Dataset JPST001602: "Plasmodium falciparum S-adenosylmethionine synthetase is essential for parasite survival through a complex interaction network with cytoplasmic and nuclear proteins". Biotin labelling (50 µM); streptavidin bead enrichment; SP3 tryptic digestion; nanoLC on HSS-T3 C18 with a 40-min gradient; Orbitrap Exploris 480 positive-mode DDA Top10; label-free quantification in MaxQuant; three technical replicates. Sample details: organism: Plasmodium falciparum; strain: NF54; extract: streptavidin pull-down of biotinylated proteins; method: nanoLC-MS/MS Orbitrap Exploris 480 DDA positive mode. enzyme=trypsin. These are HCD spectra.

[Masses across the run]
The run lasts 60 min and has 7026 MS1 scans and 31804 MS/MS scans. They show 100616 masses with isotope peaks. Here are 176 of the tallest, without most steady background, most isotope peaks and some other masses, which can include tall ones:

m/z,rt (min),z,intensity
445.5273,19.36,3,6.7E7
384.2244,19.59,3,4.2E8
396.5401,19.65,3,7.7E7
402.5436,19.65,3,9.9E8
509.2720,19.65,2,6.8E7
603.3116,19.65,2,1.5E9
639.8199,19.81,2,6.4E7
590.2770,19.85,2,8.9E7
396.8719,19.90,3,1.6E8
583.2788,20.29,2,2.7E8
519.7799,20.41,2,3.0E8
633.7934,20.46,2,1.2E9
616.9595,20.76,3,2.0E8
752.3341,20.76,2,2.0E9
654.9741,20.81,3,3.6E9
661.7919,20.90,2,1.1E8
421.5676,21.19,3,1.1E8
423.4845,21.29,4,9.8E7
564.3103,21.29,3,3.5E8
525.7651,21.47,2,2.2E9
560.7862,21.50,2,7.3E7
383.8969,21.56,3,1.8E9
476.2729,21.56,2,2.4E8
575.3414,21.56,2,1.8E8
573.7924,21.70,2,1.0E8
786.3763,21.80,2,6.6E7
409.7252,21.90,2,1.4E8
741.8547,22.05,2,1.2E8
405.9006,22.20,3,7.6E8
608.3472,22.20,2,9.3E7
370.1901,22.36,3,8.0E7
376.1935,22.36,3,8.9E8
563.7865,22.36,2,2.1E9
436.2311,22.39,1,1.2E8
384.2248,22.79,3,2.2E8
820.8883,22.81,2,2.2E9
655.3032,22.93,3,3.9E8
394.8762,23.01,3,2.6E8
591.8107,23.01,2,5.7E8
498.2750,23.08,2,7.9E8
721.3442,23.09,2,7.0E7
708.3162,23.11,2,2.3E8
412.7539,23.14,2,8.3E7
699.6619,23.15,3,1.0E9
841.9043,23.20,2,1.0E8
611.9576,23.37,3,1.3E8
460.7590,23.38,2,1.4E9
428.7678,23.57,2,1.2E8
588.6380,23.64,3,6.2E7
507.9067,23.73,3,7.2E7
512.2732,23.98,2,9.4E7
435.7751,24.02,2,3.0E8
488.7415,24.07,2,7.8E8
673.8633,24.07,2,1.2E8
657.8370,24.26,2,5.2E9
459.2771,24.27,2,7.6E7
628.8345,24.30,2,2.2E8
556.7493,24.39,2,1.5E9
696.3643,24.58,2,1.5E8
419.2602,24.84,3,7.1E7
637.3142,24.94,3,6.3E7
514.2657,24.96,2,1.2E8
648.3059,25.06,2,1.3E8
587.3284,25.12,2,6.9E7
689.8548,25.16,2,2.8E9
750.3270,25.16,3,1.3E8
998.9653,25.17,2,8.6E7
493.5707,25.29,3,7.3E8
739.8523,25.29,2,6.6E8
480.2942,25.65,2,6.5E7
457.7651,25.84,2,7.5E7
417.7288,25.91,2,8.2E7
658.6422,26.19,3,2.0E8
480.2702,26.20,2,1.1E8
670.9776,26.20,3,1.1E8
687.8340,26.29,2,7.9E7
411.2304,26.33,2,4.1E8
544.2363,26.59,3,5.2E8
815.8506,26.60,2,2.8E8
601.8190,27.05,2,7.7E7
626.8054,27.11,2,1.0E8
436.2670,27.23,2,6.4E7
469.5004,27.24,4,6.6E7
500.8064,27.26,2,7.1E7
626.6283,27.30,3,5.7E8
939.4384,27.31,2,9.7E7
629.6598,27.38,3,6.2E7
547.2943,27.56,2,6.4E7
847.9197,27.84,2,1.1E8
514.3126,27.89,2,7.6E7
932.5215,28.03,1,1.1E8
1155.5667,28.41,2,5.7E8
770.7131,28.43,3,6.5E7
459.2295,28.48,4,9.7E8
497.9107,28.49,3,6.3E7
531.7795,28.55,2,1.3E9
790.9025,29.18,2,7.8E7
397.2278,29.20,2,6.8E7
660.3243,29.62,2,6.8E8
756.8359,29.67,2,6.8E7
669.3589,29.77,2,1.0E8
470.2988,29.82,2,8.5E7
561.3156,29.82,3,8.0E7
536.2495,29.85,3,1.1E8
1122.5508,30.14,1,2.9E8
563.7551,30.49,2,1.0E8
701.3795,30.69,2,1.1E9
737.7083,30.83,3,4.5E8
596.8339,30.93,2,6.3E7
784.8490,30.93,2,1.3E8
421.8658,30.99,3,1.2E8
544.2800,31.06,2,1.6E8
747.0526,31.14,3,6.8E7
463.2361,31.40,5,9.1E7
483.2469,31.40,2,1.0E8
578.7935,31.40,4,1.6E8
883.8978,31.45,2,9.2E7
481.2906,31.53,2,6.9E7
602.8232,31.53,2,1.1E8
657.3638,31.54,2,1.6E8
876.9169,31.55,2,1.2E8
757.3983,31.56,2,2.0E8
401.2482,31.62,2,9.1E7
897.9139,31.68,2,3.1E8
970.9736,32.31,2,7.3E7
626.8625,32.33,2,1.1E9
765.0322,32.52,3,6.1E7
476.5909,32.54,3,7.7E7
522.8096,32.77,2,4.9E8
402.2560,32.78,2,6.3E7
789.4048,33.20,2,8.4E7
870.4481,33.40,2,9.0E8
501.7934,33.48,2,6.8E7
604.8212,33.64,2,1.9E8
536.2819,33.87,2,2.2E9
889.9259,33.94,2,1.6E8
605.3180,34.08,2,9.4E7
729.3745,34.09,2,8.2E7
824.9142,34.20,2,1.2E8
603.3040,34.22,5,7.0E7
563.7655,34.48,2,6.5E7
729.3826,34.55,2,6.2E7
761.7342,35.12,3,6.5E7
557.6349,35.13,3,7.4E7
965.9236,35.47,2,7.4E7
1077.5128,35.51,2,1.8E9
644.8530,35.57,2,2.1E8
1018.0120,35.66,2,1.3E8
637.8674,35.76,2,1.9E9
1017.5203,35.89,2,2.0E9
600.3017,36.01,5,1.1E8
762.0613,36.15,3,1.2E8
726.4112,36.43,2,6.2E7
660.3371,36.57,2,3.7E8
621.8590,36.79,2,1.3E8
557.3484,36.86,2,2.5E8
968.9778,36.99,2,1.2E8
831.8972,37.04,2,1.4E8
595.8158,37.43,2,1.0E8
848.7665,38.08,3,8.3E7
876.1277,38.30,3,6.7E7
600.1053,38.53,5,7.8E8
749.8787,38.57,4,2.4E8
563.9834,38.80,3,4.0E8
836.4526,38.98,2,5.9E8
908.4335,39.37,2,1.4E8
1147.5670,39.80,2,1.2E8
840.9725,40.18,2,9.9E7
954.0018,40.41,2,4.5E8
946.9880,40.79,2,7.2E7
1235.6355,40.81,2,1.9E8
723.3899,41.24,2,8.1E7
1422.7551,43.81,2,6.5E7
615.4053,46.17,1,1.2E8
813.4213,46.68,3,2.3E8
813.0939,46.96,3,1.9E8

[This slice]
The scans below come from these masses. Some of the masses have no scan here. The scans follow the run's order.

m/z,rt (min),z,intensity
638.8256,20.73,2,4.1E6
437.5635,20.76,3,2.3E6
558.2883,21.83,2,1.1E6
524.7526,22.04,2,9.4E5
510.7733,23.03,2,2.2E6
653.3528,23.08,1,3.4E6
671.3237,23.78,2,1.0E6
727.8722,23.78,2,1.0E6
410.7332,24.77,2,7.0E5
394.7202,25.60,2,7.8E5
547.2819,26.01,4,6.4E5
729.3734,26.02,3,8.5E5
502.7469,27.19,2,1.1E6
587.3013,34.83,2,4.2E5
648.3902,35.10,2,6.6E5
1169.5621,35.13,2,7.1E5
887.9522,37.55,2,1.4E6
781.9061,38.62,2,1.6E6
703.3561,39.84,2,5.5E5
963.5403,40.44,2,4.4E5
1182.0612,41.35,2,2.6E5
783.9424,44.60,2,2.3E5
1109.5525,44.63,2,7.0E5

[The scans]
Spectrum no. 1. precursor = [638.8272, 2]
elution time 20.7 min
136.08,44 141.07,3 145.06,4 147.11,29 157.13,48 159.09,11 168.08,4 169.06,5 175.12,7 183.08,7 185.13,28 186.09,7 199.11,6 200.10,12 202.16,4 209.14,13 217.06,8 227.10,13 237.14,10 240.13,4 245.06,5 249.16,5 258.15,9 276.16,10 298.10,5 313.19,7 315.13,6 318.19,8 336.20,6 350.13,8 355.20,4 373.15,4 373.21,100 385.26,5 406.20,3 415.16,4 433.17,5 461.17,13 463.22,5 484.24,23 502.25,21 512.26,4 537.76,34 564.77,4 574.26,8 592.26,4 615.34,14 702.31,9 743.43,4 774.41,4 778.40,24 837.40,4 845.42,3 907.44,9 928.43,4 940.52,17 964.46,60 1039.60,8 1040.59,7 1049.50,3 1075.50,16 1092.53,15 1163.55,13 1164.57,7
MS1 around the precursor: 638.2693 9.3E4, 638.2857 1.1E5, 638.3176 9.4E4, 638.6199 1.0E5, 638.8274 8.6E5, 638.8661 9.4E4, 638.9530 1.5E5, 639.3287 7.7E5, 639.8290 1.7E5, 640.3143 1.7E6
Matches:
#1 LAQGEYIEPEK (very strong, 99%)
Peak labels: 136.08 imm Y | 147.11 y1 | 157.13 a2 | 185.13 b2 | 186.09 QG internal | 199.11 EP-28 internal | 200.10 AQ internal | 227.10 EP internal | 258.15 y2-18 | 276.16 y2 | 313.19 b3 | 315.13 QGE internal | 350.13 GEY internal | 355.20 y3-18 | 373.21 y3 | 406.20 EYI internal | 463.22 GEYI internal | 484.24 y4-18 | 502.25 y4 | 537.76 y9-18^2+ | 615.34 y5 | 778.40 y6 | 907.44 y7 | 964.46 y8 | 1075.50 y9-17 | 1092.53 y9 | 1163.55 y10

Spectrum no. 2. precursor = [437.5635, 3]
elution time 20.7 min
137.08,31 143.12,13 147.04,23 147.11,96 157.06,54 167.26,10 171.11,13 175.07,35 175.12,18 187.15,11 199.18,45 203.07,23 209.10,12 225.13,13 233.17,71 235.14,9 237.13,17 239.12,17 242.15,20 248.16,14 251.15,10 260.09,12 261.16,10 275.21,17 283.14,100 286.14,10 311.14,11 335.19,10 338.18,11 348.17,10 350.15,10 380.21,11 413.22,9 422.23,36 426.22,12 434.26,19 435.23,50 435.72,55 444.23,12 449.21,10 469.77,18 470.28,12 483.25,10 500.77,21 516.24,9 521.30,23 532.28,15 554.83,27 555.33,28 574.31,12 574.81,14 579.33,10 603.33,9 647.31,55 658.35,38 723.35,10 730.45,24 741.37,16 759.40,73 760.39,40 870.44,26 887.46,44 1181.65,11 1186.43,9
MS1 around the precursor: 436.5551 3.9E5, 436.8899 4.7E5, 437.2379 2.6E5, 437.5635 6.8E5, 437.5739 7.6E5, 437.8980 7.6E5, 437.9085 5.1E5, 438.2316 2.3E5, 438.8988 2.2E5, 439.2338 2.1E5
Matches:
#1 YFIQTHVSSTK (very strong, 99%)
Peak labels: 147.11 y1 | 157.06 SS-18 internal | 175.07 SS internal | 233.17 FI-28 internal | 237.13 HV internal | 239.12 TH internal | 242.15 IQ internal | 248.16 y2 | 261.16 FI internal | 283.14 a2 | 311.14 b2 | 335.19 y3 | 338.18 THV internal | 380.21 y7^2+ | 422.23 y4 | 435.23 y8-18^2+ | 435.72 y8-17^2+ | 444.23 y8^2+ | 500.77 y9^2+ | 521.30 y5 | 574.31 y10^2+ | 574.81 y10^2+ iso1 | 658.35 y6 | 759.40 y7 | 870.44 y8-17 | 887.46 y8

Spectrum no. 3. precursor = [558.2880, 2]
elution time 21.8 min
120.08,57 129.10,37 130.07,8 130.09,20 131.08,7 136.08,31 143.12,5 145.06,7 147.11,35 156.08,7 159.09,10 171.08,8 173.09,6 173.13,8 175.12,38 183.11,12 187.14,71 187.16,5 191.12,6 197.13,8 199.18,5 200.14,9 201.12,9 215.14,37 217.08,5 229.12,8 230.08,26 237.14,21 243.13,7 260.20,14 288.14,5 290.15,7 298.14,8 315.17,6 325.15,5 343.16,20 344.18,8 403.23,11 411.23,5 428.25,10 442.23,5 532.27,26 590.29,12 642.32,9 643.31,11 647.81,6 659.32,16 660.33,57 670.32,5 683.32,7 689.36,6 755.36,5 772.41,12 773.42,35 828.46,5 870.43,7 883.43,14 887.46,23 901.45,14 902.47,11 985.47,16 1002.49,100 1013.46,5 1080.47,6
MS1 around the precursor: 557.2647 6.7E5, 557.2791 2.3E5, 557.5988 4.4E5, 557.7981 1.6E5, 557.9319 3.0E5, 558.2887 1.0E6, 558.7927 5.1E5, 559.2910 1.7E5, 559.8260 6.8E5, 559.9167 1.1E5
Matches:
#1 IN[Deamidated]NIQELDR (very strong, 99%)
Peak labels: 175.12 y1 | 201.12 a2 | 229.12 b2 | 290.15 y2 | 315.17 a3 | 325.15 b3-18 | 343.16 b3 | 403.23 y3 | 532.27 y4 | 642.32 y5-18 | 643.31 y5-17 | 660.33 y5 | 773.42 y6 | 870.43 y7-17 | 887.46 y7 | 985.47 y8-17 | 1002.49 y8

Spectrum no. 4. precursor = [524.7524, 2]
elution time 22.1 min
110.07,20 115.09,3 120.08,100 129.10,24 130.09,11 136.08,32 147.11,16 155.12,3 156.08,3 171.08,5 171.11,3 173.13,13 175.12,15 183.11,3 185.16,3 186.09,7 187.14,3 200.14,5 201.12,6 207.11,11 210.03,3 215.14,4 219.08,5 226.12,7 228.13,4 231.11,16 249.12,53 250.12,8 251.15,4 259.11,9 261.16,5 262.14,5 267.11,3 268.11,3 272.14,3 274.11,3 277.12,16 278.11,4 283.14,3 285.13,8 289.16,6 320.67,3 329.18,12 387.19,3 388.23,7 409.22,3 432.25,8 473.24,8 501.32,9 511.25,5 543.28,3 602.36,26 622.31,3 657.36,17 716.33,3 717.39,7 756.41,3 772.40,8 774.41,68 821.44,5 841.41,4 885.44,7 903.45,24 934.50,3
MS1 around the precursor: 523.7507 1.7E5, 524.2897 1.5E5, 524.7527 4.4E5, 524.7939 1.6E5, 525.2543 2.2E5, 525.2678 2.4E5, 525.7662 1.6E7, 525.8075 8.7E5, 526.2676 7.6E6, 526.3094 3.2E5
Matches:
#1 EFDPQGLDK (very strong, 99%)
Peak labels: 120.08 imm F | 129.10 y1-18 | 130.09 y1-17 | 147.11 y1 | 249.12 a2 | 259.11 b2-18 | 262.14 y2 | 277.12 b2 | 283.14 PQG internal | 320.67 y6-17^2+ | 329.18 y6^2+ | 432.25 y4 | 511.25 PQGLD internal | 543.28 y5-17 | 657.36 y6

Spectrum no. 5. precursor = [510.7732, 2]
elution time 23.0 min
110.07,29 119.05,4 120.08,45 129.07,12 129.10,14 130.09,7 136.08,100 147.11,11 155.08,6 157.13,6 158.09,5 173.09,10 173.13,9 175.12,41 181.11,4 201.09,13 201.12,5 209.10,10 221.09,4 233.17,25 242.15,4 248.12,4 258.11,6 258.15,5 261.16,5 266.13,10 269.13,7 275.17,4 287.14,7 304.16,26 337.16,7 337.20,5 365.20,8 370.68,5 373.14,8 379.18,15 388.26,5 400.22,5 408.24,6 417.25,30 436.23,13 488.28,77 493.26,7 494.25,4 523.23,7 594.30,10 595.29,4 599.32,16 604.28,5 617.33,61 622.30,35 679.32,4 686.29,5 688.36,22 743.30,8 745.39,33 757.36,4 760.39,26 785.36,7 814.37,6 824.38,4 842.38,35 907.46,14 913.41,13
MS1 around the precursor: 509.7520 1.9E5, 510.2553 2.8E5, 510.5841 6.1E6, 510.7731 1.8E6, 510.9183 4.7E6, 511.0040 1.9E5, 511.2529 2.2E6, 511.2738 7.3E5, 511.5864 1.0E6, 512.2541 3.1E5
Matches:
#1 LFDEQLQK (moderate, 80%)
Peak labels: 120.08 imm F | 129.10 y1-18 | 130.09 y1-17 | 147.11 y1 | 233.17 a2 | 258.15 y2-17 | 261.16 b2 | 275.17 y2 | 388.26 y3 | 760.39 y6 | 907.46 y7

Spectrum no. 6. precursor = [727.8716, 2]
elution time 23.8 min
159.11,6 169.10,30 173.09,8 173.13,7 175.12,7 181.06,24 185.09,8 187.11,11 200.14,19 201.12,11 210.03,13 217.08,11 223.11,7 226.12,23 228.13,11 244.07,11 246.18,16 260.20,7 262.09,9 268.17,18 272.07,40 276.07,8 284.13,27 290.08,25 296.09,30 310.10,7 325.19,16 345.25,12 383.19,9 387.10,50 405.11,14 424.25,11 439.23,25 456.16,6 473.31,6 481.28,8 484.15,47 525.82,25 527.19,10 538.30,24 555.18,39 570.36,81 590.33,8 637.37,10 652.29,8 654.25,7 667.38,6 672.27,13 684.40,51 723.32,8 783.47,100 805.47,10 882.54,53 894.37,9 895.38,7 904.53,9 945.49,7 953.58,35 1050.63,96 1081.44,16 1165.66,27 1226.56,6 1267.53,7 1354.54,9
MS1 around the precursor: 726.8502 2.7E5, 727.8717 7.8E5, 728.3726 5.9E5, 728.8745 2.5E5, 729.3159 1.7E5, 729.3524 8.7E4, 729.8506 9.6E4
Matches:
#1 EC[Carbamidomethyl]DPAVVNPQVVK (very strong, 99%)
Peak labels: 169.10 PA internal | 200.14 QV-28 internal | 226.12 PQ internal | 228.13 QV internal | 246.18 y2 | 262.09 a2 | 268.17 PAV internal | 272.07 b2-18 | 276.07 C[Carbamidomethyl]D internal | 284.13 DPA internal | 290.08 b2 | 325.19 PQV internal | 345.25 y3 | 383.19 DPAV internal | 387.10 b3-18 | 405.11 b3 | 424.25 PQVV internal | 439.23 VNPQ internal | 473.31 y4 | 481.28 PAVVN internal | 484.15 b4-18 | 525.82 y10^2+ | 555.18 b5-18 | 570.36 y5 | 654.25 b6-18 | 667.38 y6-17 | 672.27 b6 | 684.40 y6 | 783.47 y7 | 882.54 y8 | 953.58 y9 | 1050.63 y10 | 1165.66 y11

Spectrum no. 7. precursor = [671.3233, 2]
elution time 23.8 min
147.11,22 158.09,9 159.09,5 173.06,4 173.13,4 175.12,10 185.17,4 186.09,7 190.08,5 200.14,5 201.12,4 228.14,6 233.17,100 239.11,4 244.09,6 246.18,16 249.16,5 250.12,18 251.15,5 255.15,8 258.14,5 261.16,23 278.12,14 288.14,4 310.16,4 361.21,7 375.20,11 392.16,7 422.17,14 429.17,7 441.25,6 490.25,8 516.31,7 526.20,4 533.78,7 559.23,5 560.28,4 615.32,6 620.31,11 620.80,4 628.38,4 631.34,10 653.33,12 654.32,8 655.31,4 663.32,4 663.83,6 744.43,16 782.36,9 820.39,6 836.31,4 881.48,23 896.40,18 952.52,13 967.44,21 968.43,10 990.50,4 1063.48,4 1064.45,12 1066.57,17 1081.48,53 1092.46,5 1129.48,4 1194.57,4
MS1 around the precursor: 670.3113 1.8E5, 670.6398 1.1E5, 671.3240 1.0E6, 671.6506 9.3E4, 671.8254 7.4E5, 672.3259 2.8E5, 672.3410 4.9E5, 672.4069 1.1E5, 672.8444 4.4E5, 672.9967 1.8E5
Matches:
#1 FINANEYEDVK (very strong, 99%)
Peak labels: 147.11 y1 | 158.09 NA-28 internal | 186.09 NA internal | 200.14 IN-28 internal | 228.14 IN internal | 233.17 a2 | 244.09 NE internal | 246.18 y2 | 261.16 b2 | 361.21 y3 | 375.20 b3 | 429.17 NANE internal | 490.25 y4 | 560.28 b5 | 653.33 y5 | 782.36 y6 | 896.40 y7 | 967.44 y8 | 1063.48 y9-18 | 1064.45 y9-17 | 1081.48 y9 | 1194.57 y10

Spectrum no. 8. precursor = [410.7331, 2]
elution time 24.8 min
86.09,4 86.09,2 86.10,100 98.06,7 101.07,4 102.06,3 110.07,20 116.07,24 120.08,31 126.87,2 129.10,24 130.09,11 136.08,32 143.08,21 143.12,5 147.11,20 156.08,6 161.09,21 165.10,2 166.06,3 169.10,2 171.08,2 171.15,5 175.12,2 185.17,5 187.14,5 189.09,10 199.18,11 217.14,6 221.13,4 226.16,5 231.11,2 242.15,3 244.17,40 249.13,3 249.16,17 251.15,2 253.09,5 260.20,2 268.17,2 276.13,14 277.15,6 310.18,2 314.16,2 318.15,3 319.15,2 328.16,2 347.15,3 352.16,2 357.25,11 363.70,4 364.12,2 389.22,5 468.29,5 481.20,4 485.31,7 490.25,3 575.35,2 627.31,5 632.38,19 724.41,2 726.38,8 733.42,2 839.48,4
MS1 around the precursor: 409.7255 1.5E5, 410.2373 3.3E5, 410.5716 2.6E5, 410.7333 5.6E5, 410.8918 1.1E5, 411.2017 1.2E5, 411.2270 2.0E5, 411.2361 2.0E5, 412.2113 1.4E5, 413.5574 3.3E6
Matches:
#1 STFQLPK (very strong, 99%)
Peak labels: 86.10 imm L/I | 101.07 imm Q | 120.08 imm F | 129.10 y1-18 | 130.09 y1-17 | 147.11 y1 | 161.09 a2 | 171.08 b2-18 | 189.09 b2 | 226.16 y2-18 | 242.15 QL internal | 244.17 y2 | 276.13 FQ internal | 318.15 b3-18 | 357.25 y3 | 389.22 FQL internal | 468.29 y4-17 | 485.31 y4 | 632.38 y5 | 733.42 y6

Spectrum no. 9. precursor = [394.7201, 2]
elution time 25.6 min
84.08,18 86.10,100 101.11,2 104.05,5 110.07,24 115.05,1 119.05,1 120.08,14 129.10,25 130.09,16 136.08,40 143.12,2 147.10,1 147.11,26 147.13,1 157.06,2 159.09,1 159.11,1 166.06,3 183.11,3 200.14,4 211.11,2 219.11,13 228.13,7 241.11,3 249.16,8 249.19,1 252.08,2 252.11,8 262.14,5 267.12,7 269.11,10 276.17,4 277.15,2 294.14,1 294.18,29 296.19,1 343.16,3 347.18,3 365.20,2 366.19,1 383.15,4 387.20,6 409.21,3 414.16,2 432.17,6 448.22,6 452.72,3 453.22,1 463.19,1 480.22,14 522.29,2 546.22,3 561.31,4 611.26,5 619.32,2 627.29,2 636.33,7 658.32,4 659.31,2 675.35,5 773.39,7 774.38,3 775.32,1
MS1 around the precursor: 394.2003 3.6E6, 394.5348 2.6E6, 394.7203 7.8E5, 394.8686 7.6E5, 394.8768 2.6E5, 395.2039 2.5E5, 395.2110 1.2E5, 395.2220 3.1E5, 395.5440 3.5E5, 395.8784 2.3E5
Matches: not identified

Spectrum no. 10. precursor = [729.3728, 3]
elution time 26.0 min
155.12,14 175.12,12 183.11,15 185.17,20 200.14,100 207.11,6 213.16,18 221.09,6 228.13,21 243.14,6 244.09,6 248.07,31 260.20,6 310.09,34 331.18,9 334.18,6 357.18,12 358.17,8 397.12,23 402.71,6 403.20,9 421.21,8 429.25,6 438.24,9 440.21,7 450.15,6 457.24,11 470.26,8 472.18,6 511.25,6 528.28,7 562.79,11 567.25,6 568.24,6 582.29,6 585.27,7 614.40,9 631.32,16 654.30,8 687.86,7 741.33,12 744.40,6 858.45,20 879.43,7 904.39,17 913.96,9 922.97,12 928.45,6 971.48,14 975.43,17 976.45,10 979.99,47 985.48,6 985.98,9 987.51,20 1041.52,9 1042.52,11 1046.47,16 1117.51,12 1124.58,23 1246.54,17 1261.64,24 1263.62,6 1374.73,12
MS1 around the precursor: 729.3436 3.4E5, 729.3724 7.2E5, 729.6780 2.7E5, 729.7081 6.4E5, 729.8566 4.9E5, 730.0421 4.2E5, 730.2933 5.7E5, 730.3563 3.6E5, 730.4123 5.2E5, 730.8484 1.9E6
Matches:
#1 NINENNIIHHEEDINVIR (very strong, 99%)
Peak labels: 175.12 y1 | 185.17 VI-28 internal | 200.14 a2 | 213.16 VI internal | 228.13 b2 | 244.09 NE internal | 357.18 INE internal | 472.18 NENN internal | 562.79 y9^2+ | 567.25 b5-18 | 568.24 b5-17 | 585.27 b5 | 614.40 y5 | 631.32 y10^2+ | 687.86 y11^2+ | 744.40 y12^2+ | 858.45 y14^2+ | 913.96 y15-18^2+ | 922.97 y15^2+ | 971.48 y16-17^2+ | 979.99 y16^2+ | 987.51 y8 | 1124.58 y9 | 1261.64 y10 | 1374.73 y11

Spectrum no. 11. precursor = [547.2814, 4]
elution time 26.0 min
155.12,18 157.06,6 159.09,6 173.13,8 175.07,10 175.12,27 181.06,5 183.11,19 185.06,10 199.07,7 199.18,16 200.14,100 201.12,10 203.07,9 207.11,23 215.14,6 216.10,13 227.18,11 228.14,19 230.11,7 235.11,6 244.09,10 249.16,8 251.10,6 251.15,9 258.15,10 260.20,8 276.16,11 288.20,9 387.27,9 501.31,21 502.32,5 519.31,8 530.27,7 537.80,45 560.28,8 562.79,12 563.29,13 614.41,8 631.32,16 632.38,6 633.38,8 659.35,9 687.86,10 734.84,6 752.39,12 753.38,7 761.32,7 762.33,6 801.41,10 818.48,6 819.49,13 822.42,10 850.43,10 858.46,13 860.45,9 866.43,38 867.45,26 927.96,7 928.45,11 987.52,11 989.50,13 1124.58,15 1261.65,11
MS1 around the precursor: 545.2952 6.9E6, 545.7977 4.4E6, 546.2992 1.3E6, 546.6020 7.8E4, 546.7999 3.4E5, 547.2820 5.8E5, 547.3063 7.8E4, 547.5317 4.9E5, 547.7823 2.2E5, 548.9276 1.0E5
The same neutral mass as scan 10, at another charge and at about the same time. The peaks in common include that scan's y1, y5, y8, y9, y9^2+, y10, y10^2+ and y11^2+.
Matches:
#1 NINENNIIHHEEDINVIR (very strong, 99%)
Peak labels: 175.12 y1 | 200.14 a2 | 228.14 b2 | 288.20 y2 | 387.27 y3 | 501.31 y4 | 562.79 y9^2+ | 563.29 y9^2+ iso1 | 614.41 y5 | 631.32 y10^2+ | 687.86 y11^2+ | 858.46 y7 | 987.52 y8 | 1124.58 y9 | 1261.65 y10

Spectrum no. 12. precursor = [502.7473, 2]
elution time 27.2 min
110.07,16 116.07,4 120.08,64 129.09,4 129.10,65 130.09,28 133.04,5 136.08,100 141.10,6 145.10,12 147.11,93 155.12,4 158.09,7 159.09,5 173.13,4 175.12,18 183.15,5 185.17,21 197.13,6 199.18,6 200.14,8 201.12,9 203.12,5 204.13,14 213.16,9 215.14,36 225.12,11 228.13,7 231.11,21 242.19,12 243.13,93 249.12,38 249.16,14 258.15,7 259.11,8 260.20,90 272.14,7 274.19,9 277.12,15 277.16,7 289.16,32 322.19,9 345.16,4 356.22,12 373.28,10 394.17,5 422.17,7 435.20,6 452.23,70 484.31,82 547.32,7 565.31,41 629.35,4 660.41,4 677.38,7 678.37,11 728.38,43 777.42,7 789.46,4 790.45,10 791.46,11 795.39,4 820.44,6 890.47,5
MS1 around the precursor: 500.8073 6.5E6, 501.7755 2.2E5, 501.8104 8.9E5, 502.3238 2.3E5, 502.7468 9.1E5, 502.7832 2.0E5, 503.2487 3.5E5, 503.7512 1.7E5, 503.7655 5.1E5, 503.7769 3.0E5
Matches:
#1 EFYLYGGR (very strong, 99%)
Peak labels: 120.08 imm F | 136.08 imm Y | 158.09 y1-17 | 175.12 y1 | 249.12 a2 | 259.11 b2-18 | 272.14 y3-17 | 277.12 b2 | 289.16 y3 | 422.17 b3-18 | 435.20 y4-17 | 452.23 y4 | 565.31 y5 | 728.38 y6

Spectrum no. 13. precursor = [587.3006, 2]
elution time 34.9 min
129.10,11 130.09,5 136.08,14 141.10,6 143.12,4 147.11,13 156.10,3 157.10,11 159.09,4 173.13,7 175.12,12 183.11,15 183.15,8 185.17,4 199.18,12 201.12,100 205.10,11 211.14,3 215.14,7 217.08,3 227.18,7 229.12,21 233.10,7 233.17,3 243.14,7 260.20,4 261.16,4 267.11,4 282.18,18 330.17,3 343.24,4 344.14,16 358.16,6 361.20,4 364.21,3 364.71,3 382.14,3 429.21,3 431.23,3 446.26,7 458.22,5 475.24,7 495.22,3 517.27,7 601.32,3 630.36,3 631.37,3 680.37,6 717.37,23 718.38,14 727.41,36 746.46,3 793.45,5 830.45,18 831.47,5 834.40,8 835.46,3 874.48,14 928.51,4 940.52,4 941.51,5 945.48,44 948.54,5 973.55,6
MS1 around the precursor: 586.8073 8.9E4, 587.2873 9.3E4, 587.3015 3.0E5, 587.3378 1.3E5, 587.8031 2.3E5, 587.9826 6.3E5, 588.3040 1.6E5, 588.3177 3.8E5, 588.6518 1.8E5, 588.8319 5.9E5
Matches:
#1 DIDLEINWR (very strong, 99%)
Peak labels: 159.09 imm W | 175.12 y1 | 201.12 a2 | 215.14 LE-28 internal | 229.12 b2 | 243.14 LE internal | 344.14 b3 | 358.16 DLE internal | 361.20 y2 | 458.22 y3-17 | 475.24 y3 | 717.37 y5 | 830.45 y6 | 945.48 y7

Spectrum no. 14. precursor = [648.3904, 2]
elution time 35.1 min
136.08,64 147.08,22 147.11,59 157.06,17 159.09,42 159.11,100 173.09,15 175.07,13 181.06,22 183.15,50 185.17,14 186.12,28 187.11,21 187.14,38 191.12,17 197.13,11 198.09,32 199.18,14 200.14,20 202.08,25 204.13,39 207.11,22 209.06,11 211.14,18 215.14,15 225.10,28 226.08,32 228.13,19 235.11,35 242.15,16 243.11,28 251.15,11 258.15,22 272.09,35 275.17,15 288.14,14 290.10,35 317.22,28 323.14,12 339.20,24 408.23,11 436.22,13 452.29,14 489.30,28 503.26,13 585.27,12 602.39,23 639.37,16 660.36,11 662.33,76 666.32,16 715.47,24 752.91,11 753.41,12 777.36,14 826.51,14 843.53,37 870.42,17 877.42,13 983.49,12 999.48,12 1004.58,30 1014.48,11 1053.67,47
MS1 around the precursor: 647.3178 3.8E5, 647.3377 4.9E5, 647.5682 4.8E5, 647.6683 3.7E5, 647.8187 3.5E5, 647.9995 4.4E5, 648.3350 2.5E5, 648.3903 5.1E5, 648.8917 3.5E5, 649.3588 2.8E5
Matches:
#1 QNPIQLLTLQK (very strong, 99%)
Peak labels: 147.11 y1 | 225.10 b2-18 | 226.08 b2-17 | 243.11 b2 | 258.15 y2-17 | 275.17 y2 | 323.14 b3-17 | 339.20 PIQ internal | 436.22 b4-17 | 452.29 PIQL internal | 489.30 y4 | 602.39 y5 | 715.47 y6 | 826.51 y7-17 | 843.53 y7 | 1004.58 b9-17 | 1053.67 y9

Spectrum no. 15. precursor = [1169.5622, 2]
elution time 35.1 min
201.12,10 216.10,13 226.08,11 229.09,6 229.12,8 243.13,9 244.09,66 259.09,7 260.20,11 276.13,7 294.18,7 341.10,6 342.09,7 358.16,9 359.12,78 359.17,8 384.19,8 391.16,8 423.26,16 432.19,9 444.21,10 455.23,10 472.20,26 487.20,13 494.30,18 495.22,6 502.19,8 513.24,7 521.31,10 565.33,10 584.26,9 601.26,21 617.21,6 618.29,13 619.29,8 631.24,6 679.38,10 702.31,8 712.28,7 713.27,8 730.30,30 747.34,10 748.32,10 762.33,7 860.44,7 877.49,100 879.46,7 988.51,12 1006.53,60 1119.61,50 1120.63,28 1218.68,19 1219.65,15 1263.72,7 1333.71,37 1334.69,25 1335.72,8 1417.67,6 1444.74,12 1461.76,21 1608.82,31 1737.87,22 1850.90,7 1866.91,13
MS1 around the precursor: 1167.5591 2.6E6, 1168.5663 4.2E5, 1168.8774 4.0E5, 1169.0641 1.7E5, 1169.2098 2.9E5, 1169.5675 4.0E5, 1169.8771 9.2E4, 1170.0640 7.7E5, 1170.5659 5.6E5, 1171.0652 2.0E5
Matches:
#1 NEDIEEFQDVIEPTNAAYIK (very strong, 99%)
Peak labels: 201.12 DI-28 internal | 216.10 a2 | 226.08 b2-18 | 229.12 DI internal | 243.13 IE internal | 244.09 b2 | 259.09 EE internal | 260.20 y2 | 276.13 FQ internal | 341.10 b3-18 | 342.09 b3-17 | 358.16 EDI internal | 359.12 b3 | 384.19 PTNA internal | 391.16 FQD internal | 423.26 y3 | 444.21 a4 | 455.23 PTNAA internal | 472.20 b4 | 487.20 EDIE internal | 494.30 y4 | 565.33 y5 | 618.29 PTNAAY internal | 679.38 y6 | 712.28 b6-18 | 713.27 b6-17 | 730.30 b6 | 860.44 y8-17 | 877.49 y8 | 988.51 y9-18 | 1006.53 y9 | 1119.61 y10 | 1218.68 y11 | 1333.71 y12 | 1444.74 y13-17 | 1461.76 y13 | 1608.82 y14 | 1737.87 y15 | 1866.91 y16

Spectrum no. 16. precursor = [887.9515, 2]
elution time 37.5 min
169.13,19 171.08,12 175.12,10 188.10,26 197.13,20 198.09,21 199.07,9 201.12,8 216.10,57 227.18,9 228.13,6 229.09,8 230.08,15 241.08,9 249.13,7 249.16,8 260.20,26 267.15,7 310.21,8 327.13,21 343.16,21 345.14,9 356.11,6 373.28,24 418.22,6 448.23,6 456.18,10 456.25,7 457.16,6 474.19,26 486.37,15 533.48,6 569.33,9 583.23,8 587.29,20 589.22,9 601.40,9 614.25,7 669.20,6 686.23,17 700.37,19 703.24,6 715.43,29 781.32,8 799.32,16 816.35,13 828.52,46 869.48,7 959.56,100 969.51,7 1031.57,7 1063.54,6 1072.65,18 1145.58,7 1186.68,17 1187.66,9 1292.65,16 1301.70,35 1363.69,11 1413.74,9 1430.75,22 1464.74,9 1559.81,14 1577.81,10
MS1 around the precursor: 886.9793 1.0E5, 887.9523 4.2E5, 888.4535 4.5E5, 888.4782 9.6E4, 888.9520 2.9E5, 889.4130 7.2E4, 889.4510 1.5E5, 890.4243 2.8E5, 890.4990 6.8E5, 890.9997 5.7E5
Matches:
#1 NTEEDNIMLNDIILK (very strong, 99%)
Peak labels: 188.10 a2 | 198.09 b2-18 | 199.07 b2-17 | 216.10 b2 | 227.18 II internal | 228.13 NI internal | 230.08 DN internal | 260.20 y2 | 327.13 b3-18 | 343.16 DNI internal | 345.14 b3 | 373.28 y3 | 456.18 b4-18 | 457.16 b4-17 | 474.19 b4 | 486.37 y4 | 589.22 b5 | 601.40 y5 | 686.23 b6-17 | 715.43 y6 | 799.32 b7-17 | 816.35 b7 | 828.52 y7 | 959.56 y8 | 1072.65 y9 | 1186.68 y10 | 1301.70 y11 | 1413.74 y12-17 | 1430.75 y12 | 1559.81 y13

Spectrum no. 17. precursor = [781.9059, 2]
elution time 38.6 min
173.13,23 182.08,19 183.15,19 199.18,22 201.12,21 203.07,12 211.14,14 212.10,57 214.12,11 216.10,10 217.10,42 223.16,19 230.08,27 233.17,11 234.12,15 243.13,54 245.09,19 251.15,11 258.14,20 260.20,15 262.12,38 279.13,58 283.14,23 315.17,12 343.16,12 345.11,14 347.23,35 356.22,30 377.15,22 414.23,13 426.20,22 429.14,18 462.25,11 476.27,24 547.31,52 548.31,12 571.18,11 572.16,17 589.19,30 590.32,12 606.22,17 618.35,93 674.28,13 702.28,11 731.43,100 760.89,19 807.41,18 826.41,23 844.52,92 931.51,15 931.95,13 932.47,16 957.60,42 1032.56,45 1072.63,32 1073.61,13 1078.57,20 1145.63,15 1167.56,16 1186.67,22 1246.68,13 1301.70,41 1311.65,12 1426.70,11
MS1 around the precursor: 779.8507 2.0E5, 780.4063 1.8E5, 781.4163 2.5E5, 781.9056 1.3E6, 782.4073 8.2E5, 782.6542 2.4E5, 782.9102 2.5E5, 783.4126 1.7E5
Matches:
#1 FNDNDLLLAAESLK (very strong, 99%)
Peak labels: 173.13 SL-28 internal | 201.12 SL internal | 230.08 ND internal | 234.12 a2 | 245.09 b2-17 | 260.20 y2 | 262.12 b2 | 345.11 DND internal | 347.23 y3 | 377.15 b3 | 476.27 y4 | 547.31 y5 | 589.19 b5-17 | 606.22 b5 | 618.35 y6 | 702.28 b6-17 | 731.43 y7 | 844.52 y8 | 957.60 y9 | 1072.63 y10 | 1186.67 y11 | 1301.70 y12
Apparently also in the isolation window: GASTTLTELVQSIDK (2+), giving 216.10 b3 | 462.25 y4 | 590.32 y5 | 931.51 y8 | 1032.56 y9

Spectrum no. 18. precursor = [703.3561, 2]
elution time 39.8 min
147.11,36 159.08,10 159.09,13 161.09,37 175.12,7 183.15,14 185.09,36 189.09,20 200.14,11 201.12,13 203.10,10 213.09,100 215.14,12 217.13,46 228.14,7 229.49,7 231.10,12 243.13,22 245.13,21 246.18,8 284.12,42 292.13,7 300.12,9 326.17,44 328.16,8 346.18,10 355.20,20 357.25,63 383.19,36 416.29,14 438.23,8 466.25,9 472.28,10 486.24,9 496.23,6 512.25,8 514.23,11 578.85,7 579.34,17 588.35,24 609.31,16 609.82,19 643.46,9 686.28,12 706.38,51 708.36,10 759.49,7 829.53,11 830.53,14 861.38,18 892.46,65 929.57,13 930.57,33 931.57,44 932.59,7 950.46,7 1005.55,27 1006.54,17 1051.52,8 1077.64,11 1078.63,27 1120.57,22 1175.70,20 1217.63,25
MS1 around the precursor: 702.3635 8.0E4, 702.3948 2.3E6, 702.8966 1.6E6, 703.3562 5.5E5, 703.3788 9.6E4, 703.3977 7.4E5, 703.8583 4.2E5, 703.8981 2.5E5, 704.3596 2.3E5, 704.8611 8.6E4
Matches:
#1 TSPDLWSFDPLK (very strong, 99%)
Peak labels: 147.11 y1 | 159.09 imm W | 161.09 a2 | 189.09 b2 | 300.12 SPD internal | 326.17 PDL internal | 357.25 y3 | 472.28 y4 | 496.23 b5-18 | 512.25 PDLW internal | 609.31 y10^2+ | 609.82 y10^2+ iso1 | 706.38 y6 | 892.46 y7 | 1005.55 y8 | 1120.57 y9 | 1217.63 y10

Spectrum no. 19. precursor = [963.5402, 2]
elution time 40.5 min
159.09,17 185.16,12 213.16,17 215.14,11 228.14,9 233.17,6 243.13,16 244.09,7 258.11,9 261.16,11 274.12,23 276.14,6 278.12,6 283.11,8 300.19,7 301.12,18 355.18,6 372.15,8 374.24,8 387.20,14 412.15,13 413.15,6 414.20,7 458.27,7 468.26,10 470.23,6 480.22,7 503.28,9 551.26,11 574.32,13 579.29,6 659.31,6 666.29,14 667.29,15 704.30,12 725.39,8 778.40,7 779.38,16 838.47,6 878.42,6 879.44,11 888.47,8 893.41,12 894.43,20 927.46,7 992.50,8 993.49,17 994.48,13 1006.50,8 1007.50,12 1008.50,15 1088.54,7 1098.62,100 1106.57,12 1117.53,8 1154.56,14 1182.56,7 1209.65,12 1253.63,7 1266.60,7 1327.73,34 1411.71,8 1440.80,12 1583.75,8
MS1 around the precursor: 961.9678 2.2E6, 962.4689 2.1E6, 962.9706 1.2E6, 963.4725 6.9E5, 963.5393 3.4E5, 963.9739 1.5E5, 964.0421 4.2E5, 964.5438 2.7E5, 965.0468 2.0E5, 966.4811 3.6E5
Matches:
#1 LVSWLTQPLTNVAEINK (very strong, 99%)
Peak labels: 159.09 imm W | 185.16 a2 | 213.16 b2 | 261.16 y2 | 300.19 b3 | 374.24 y3 | 387.20 SWL internal | 414.20 NVAE internal | 468.26 b4-18 | 503.28 y4 | 574.32 y5 | 888.47 y8 | 1098.62 y10 | 1209.65 y11-17 | 1327.73 y12 | 1440.80 y13

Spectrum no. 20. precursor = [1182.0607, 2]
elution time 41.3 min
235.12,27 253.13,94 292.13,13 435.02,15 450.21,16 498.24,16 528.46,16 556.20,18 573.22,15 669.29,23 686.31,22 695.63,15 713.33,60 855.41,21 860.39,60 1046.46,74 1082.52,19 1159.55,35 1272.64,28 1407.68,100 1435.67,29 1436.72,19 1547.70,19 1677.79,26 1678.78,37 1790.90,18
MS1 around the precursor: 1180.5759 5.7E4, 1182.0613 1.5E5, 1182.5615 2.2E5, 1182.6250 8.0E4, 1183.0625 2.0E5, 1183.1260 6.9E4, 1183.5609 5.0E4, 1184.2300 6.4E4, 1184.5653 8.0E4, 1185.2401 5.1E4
Matches:
#1 ADNSANLNQYLLWFSQSGTPH (very strong, 99%)
Peak labels: 235.12 y2-18 | 253.13 y2 | 292.13 QY internal | 498.24 y5 | 556.20 b6-17 | 573.22 b6 | 669.29 b7-17 | 686.31 b7 | 713.33 y7 | 860.39 y8 | 1046.46 y9 | 1159.55 y10 | 1272.64 y11 | 1435.67 y12 | 1677.79 y14 | 1678.78 y14 iso1 | 1790.90 y15

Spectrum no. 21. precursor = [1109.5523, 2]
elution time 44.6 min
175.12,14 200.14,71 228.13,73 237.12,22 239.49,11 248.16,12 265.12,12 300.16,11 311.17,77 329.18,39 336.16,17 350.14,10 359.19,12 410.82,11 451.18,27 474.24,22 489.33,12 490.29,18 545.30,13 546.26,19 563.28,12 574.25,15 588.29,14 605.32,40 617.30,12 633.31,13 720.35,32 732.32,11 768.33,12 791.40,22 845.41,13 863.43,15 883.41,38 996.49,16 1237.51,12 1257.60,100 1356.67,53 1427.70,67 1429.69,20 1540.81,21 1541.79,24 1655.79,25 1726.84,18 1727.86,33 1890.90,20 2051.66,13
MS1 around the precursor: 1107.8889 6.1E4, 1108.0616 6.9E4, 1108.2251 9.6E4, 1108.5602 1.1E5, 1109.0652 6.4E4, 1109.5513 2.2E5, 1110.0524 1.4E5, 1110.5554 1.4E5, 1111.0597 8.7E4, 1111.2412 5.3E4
Matches:
#1 NLTYADLAVFNLYDDIETK (very strong, 99%)
Peak labels: 200.14 a2 | 228.13 b2 | 237.12 TY-28 internal | 248.16 y2 | 265.12 TY internal | 300.16 ADL internal | 311.17 b3-18 | 329.18 b3 | 336.16 TYA internal | 350.14 YAD internal | 359.19 y3-18 | 451.18 TYAD internal | 474.24 b4-18 | 490.29 y4 | 546.26 b5-17 | 563.28 b5 | 588.29 y5-17 | 605.32 y5 | 720.35 y6 | 791.40 b7 | 845.41 b8-17 | 883.41 y7 | 996.49 y8 | 1257.60 y10 | 1356.67 y11 | 1427.70 y12 | 1540.81 y13 | 1655.79 y14 | 1726.84 y15 | 1727.86 y15 iso1

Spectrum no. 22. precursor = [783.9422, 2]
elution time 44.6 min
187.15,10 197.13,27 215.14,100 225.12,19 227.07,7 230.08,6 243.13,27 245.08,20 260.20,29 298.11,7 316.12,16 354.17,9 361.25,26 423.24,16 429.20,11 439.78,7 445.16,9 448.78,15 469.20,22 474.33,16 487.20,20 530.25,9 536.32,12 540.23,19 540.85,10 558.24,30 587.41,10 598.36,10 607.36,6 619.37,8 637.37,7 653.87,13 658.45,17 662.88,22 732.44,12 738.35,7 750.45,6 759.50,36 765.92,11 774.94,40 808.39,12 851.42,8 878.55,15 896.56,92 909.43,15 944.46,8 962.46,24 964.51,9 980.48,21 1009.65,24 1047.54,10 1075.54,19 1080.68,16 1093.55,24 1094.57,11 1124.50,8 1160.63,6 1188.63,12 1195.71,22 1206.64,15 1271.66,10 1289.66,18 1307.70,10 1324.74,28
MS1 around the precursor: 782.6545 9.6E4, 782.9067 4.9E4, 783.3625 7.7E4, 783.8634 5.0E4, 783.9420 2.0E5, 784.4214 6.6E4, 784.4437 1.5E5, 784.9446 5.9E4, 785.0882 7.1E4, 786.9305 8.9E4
Matches:
#1 EIEDAIHTAILTLK (moderate, 70%)
#2 ELEDAIHTAILTLK (very weak, 30%)
Peak labels for the leading candidate: 215.14 a2 | 225.12 b2-18 | 227.07 ED-18 internal | 243.13 b2 | 245.08 ED internal | 260.20 y2 | 298.11 EDA-18 internal | 316.12 EDA internal | 354.17 b3-18 | 361.25 y3 | 423.24 AIHT internal | 429.20 IEDA internal | 439.78 y8-18^2+ | 448.78 y8^2+ | 469.20 b4-18 | 474.33 y4 | 487.20 b4 | 530.25 a5 | 540.23 b5-18 | 540.85 y10^2+ | 558.24 b5 | 587.41 y5 | 598.36 y11^2+ | 653.87 y12-18^2+ | 658.45 y6 | 662.88 y12^2+ | 759.50 y7 | 774.94 precursor-18^2+ | 808.39 b7 | 878.55 y8-18 | 896.56 y8 | 909.43 b8 | 962.46 b9-18 | 980.48 b9 | 1009.65 y9 | 1075.54 b10-18 | 1080.68 y10 | 1093.55 b10 | 1188.63 b11-18 | 1195.71 y11 | 1206.64 b11 | 1307.70 b12 | 1324.74 y12

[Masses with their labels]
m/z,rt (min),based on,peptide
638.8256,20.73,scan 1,LAQGEYIEPEK
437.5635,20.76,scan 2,YFIQTHVSSTK
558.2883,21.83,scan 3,IN[Deamidated]NIQELDR
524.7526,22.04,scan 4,EFDPQGLDK
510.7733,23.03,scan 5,LFDEQLQK (uncertain)
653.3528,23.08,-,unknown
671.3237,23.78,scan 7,FINANEYEDVK
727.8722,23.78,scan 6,EC[Carbamidomethyl]DPAVVNPQVVK
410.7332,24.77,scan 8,STFQLPK
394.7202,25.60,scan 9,unknown
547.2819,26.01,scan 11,NINENNIIHHEEDINVIR
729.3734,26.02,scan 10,NINENNIIHHEEDINVIR
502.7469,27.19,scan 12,EFYLYGGR
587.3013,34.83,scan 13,DIDLEINWR
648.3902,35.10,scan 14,QNPIQLLTLQK
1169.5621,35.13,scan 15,NEDIEEFQDVIEPTNAAYIK
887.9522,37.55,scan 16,NTEEDNIMLNDIILK
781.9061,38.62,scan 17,FNDNDLLLAAESLK
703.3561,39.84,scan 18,TSPDLWSFDPLK
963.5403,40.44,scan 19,LVSWLTQPLTNVAEINK
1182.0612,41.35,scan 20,ADNSANLNQYLLWFSQSGTPH
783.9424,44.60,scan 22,EIEDAIHTAILTLK (I or L uncertain)
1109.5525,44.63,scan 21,NLTYADLAVFNLYDDIETK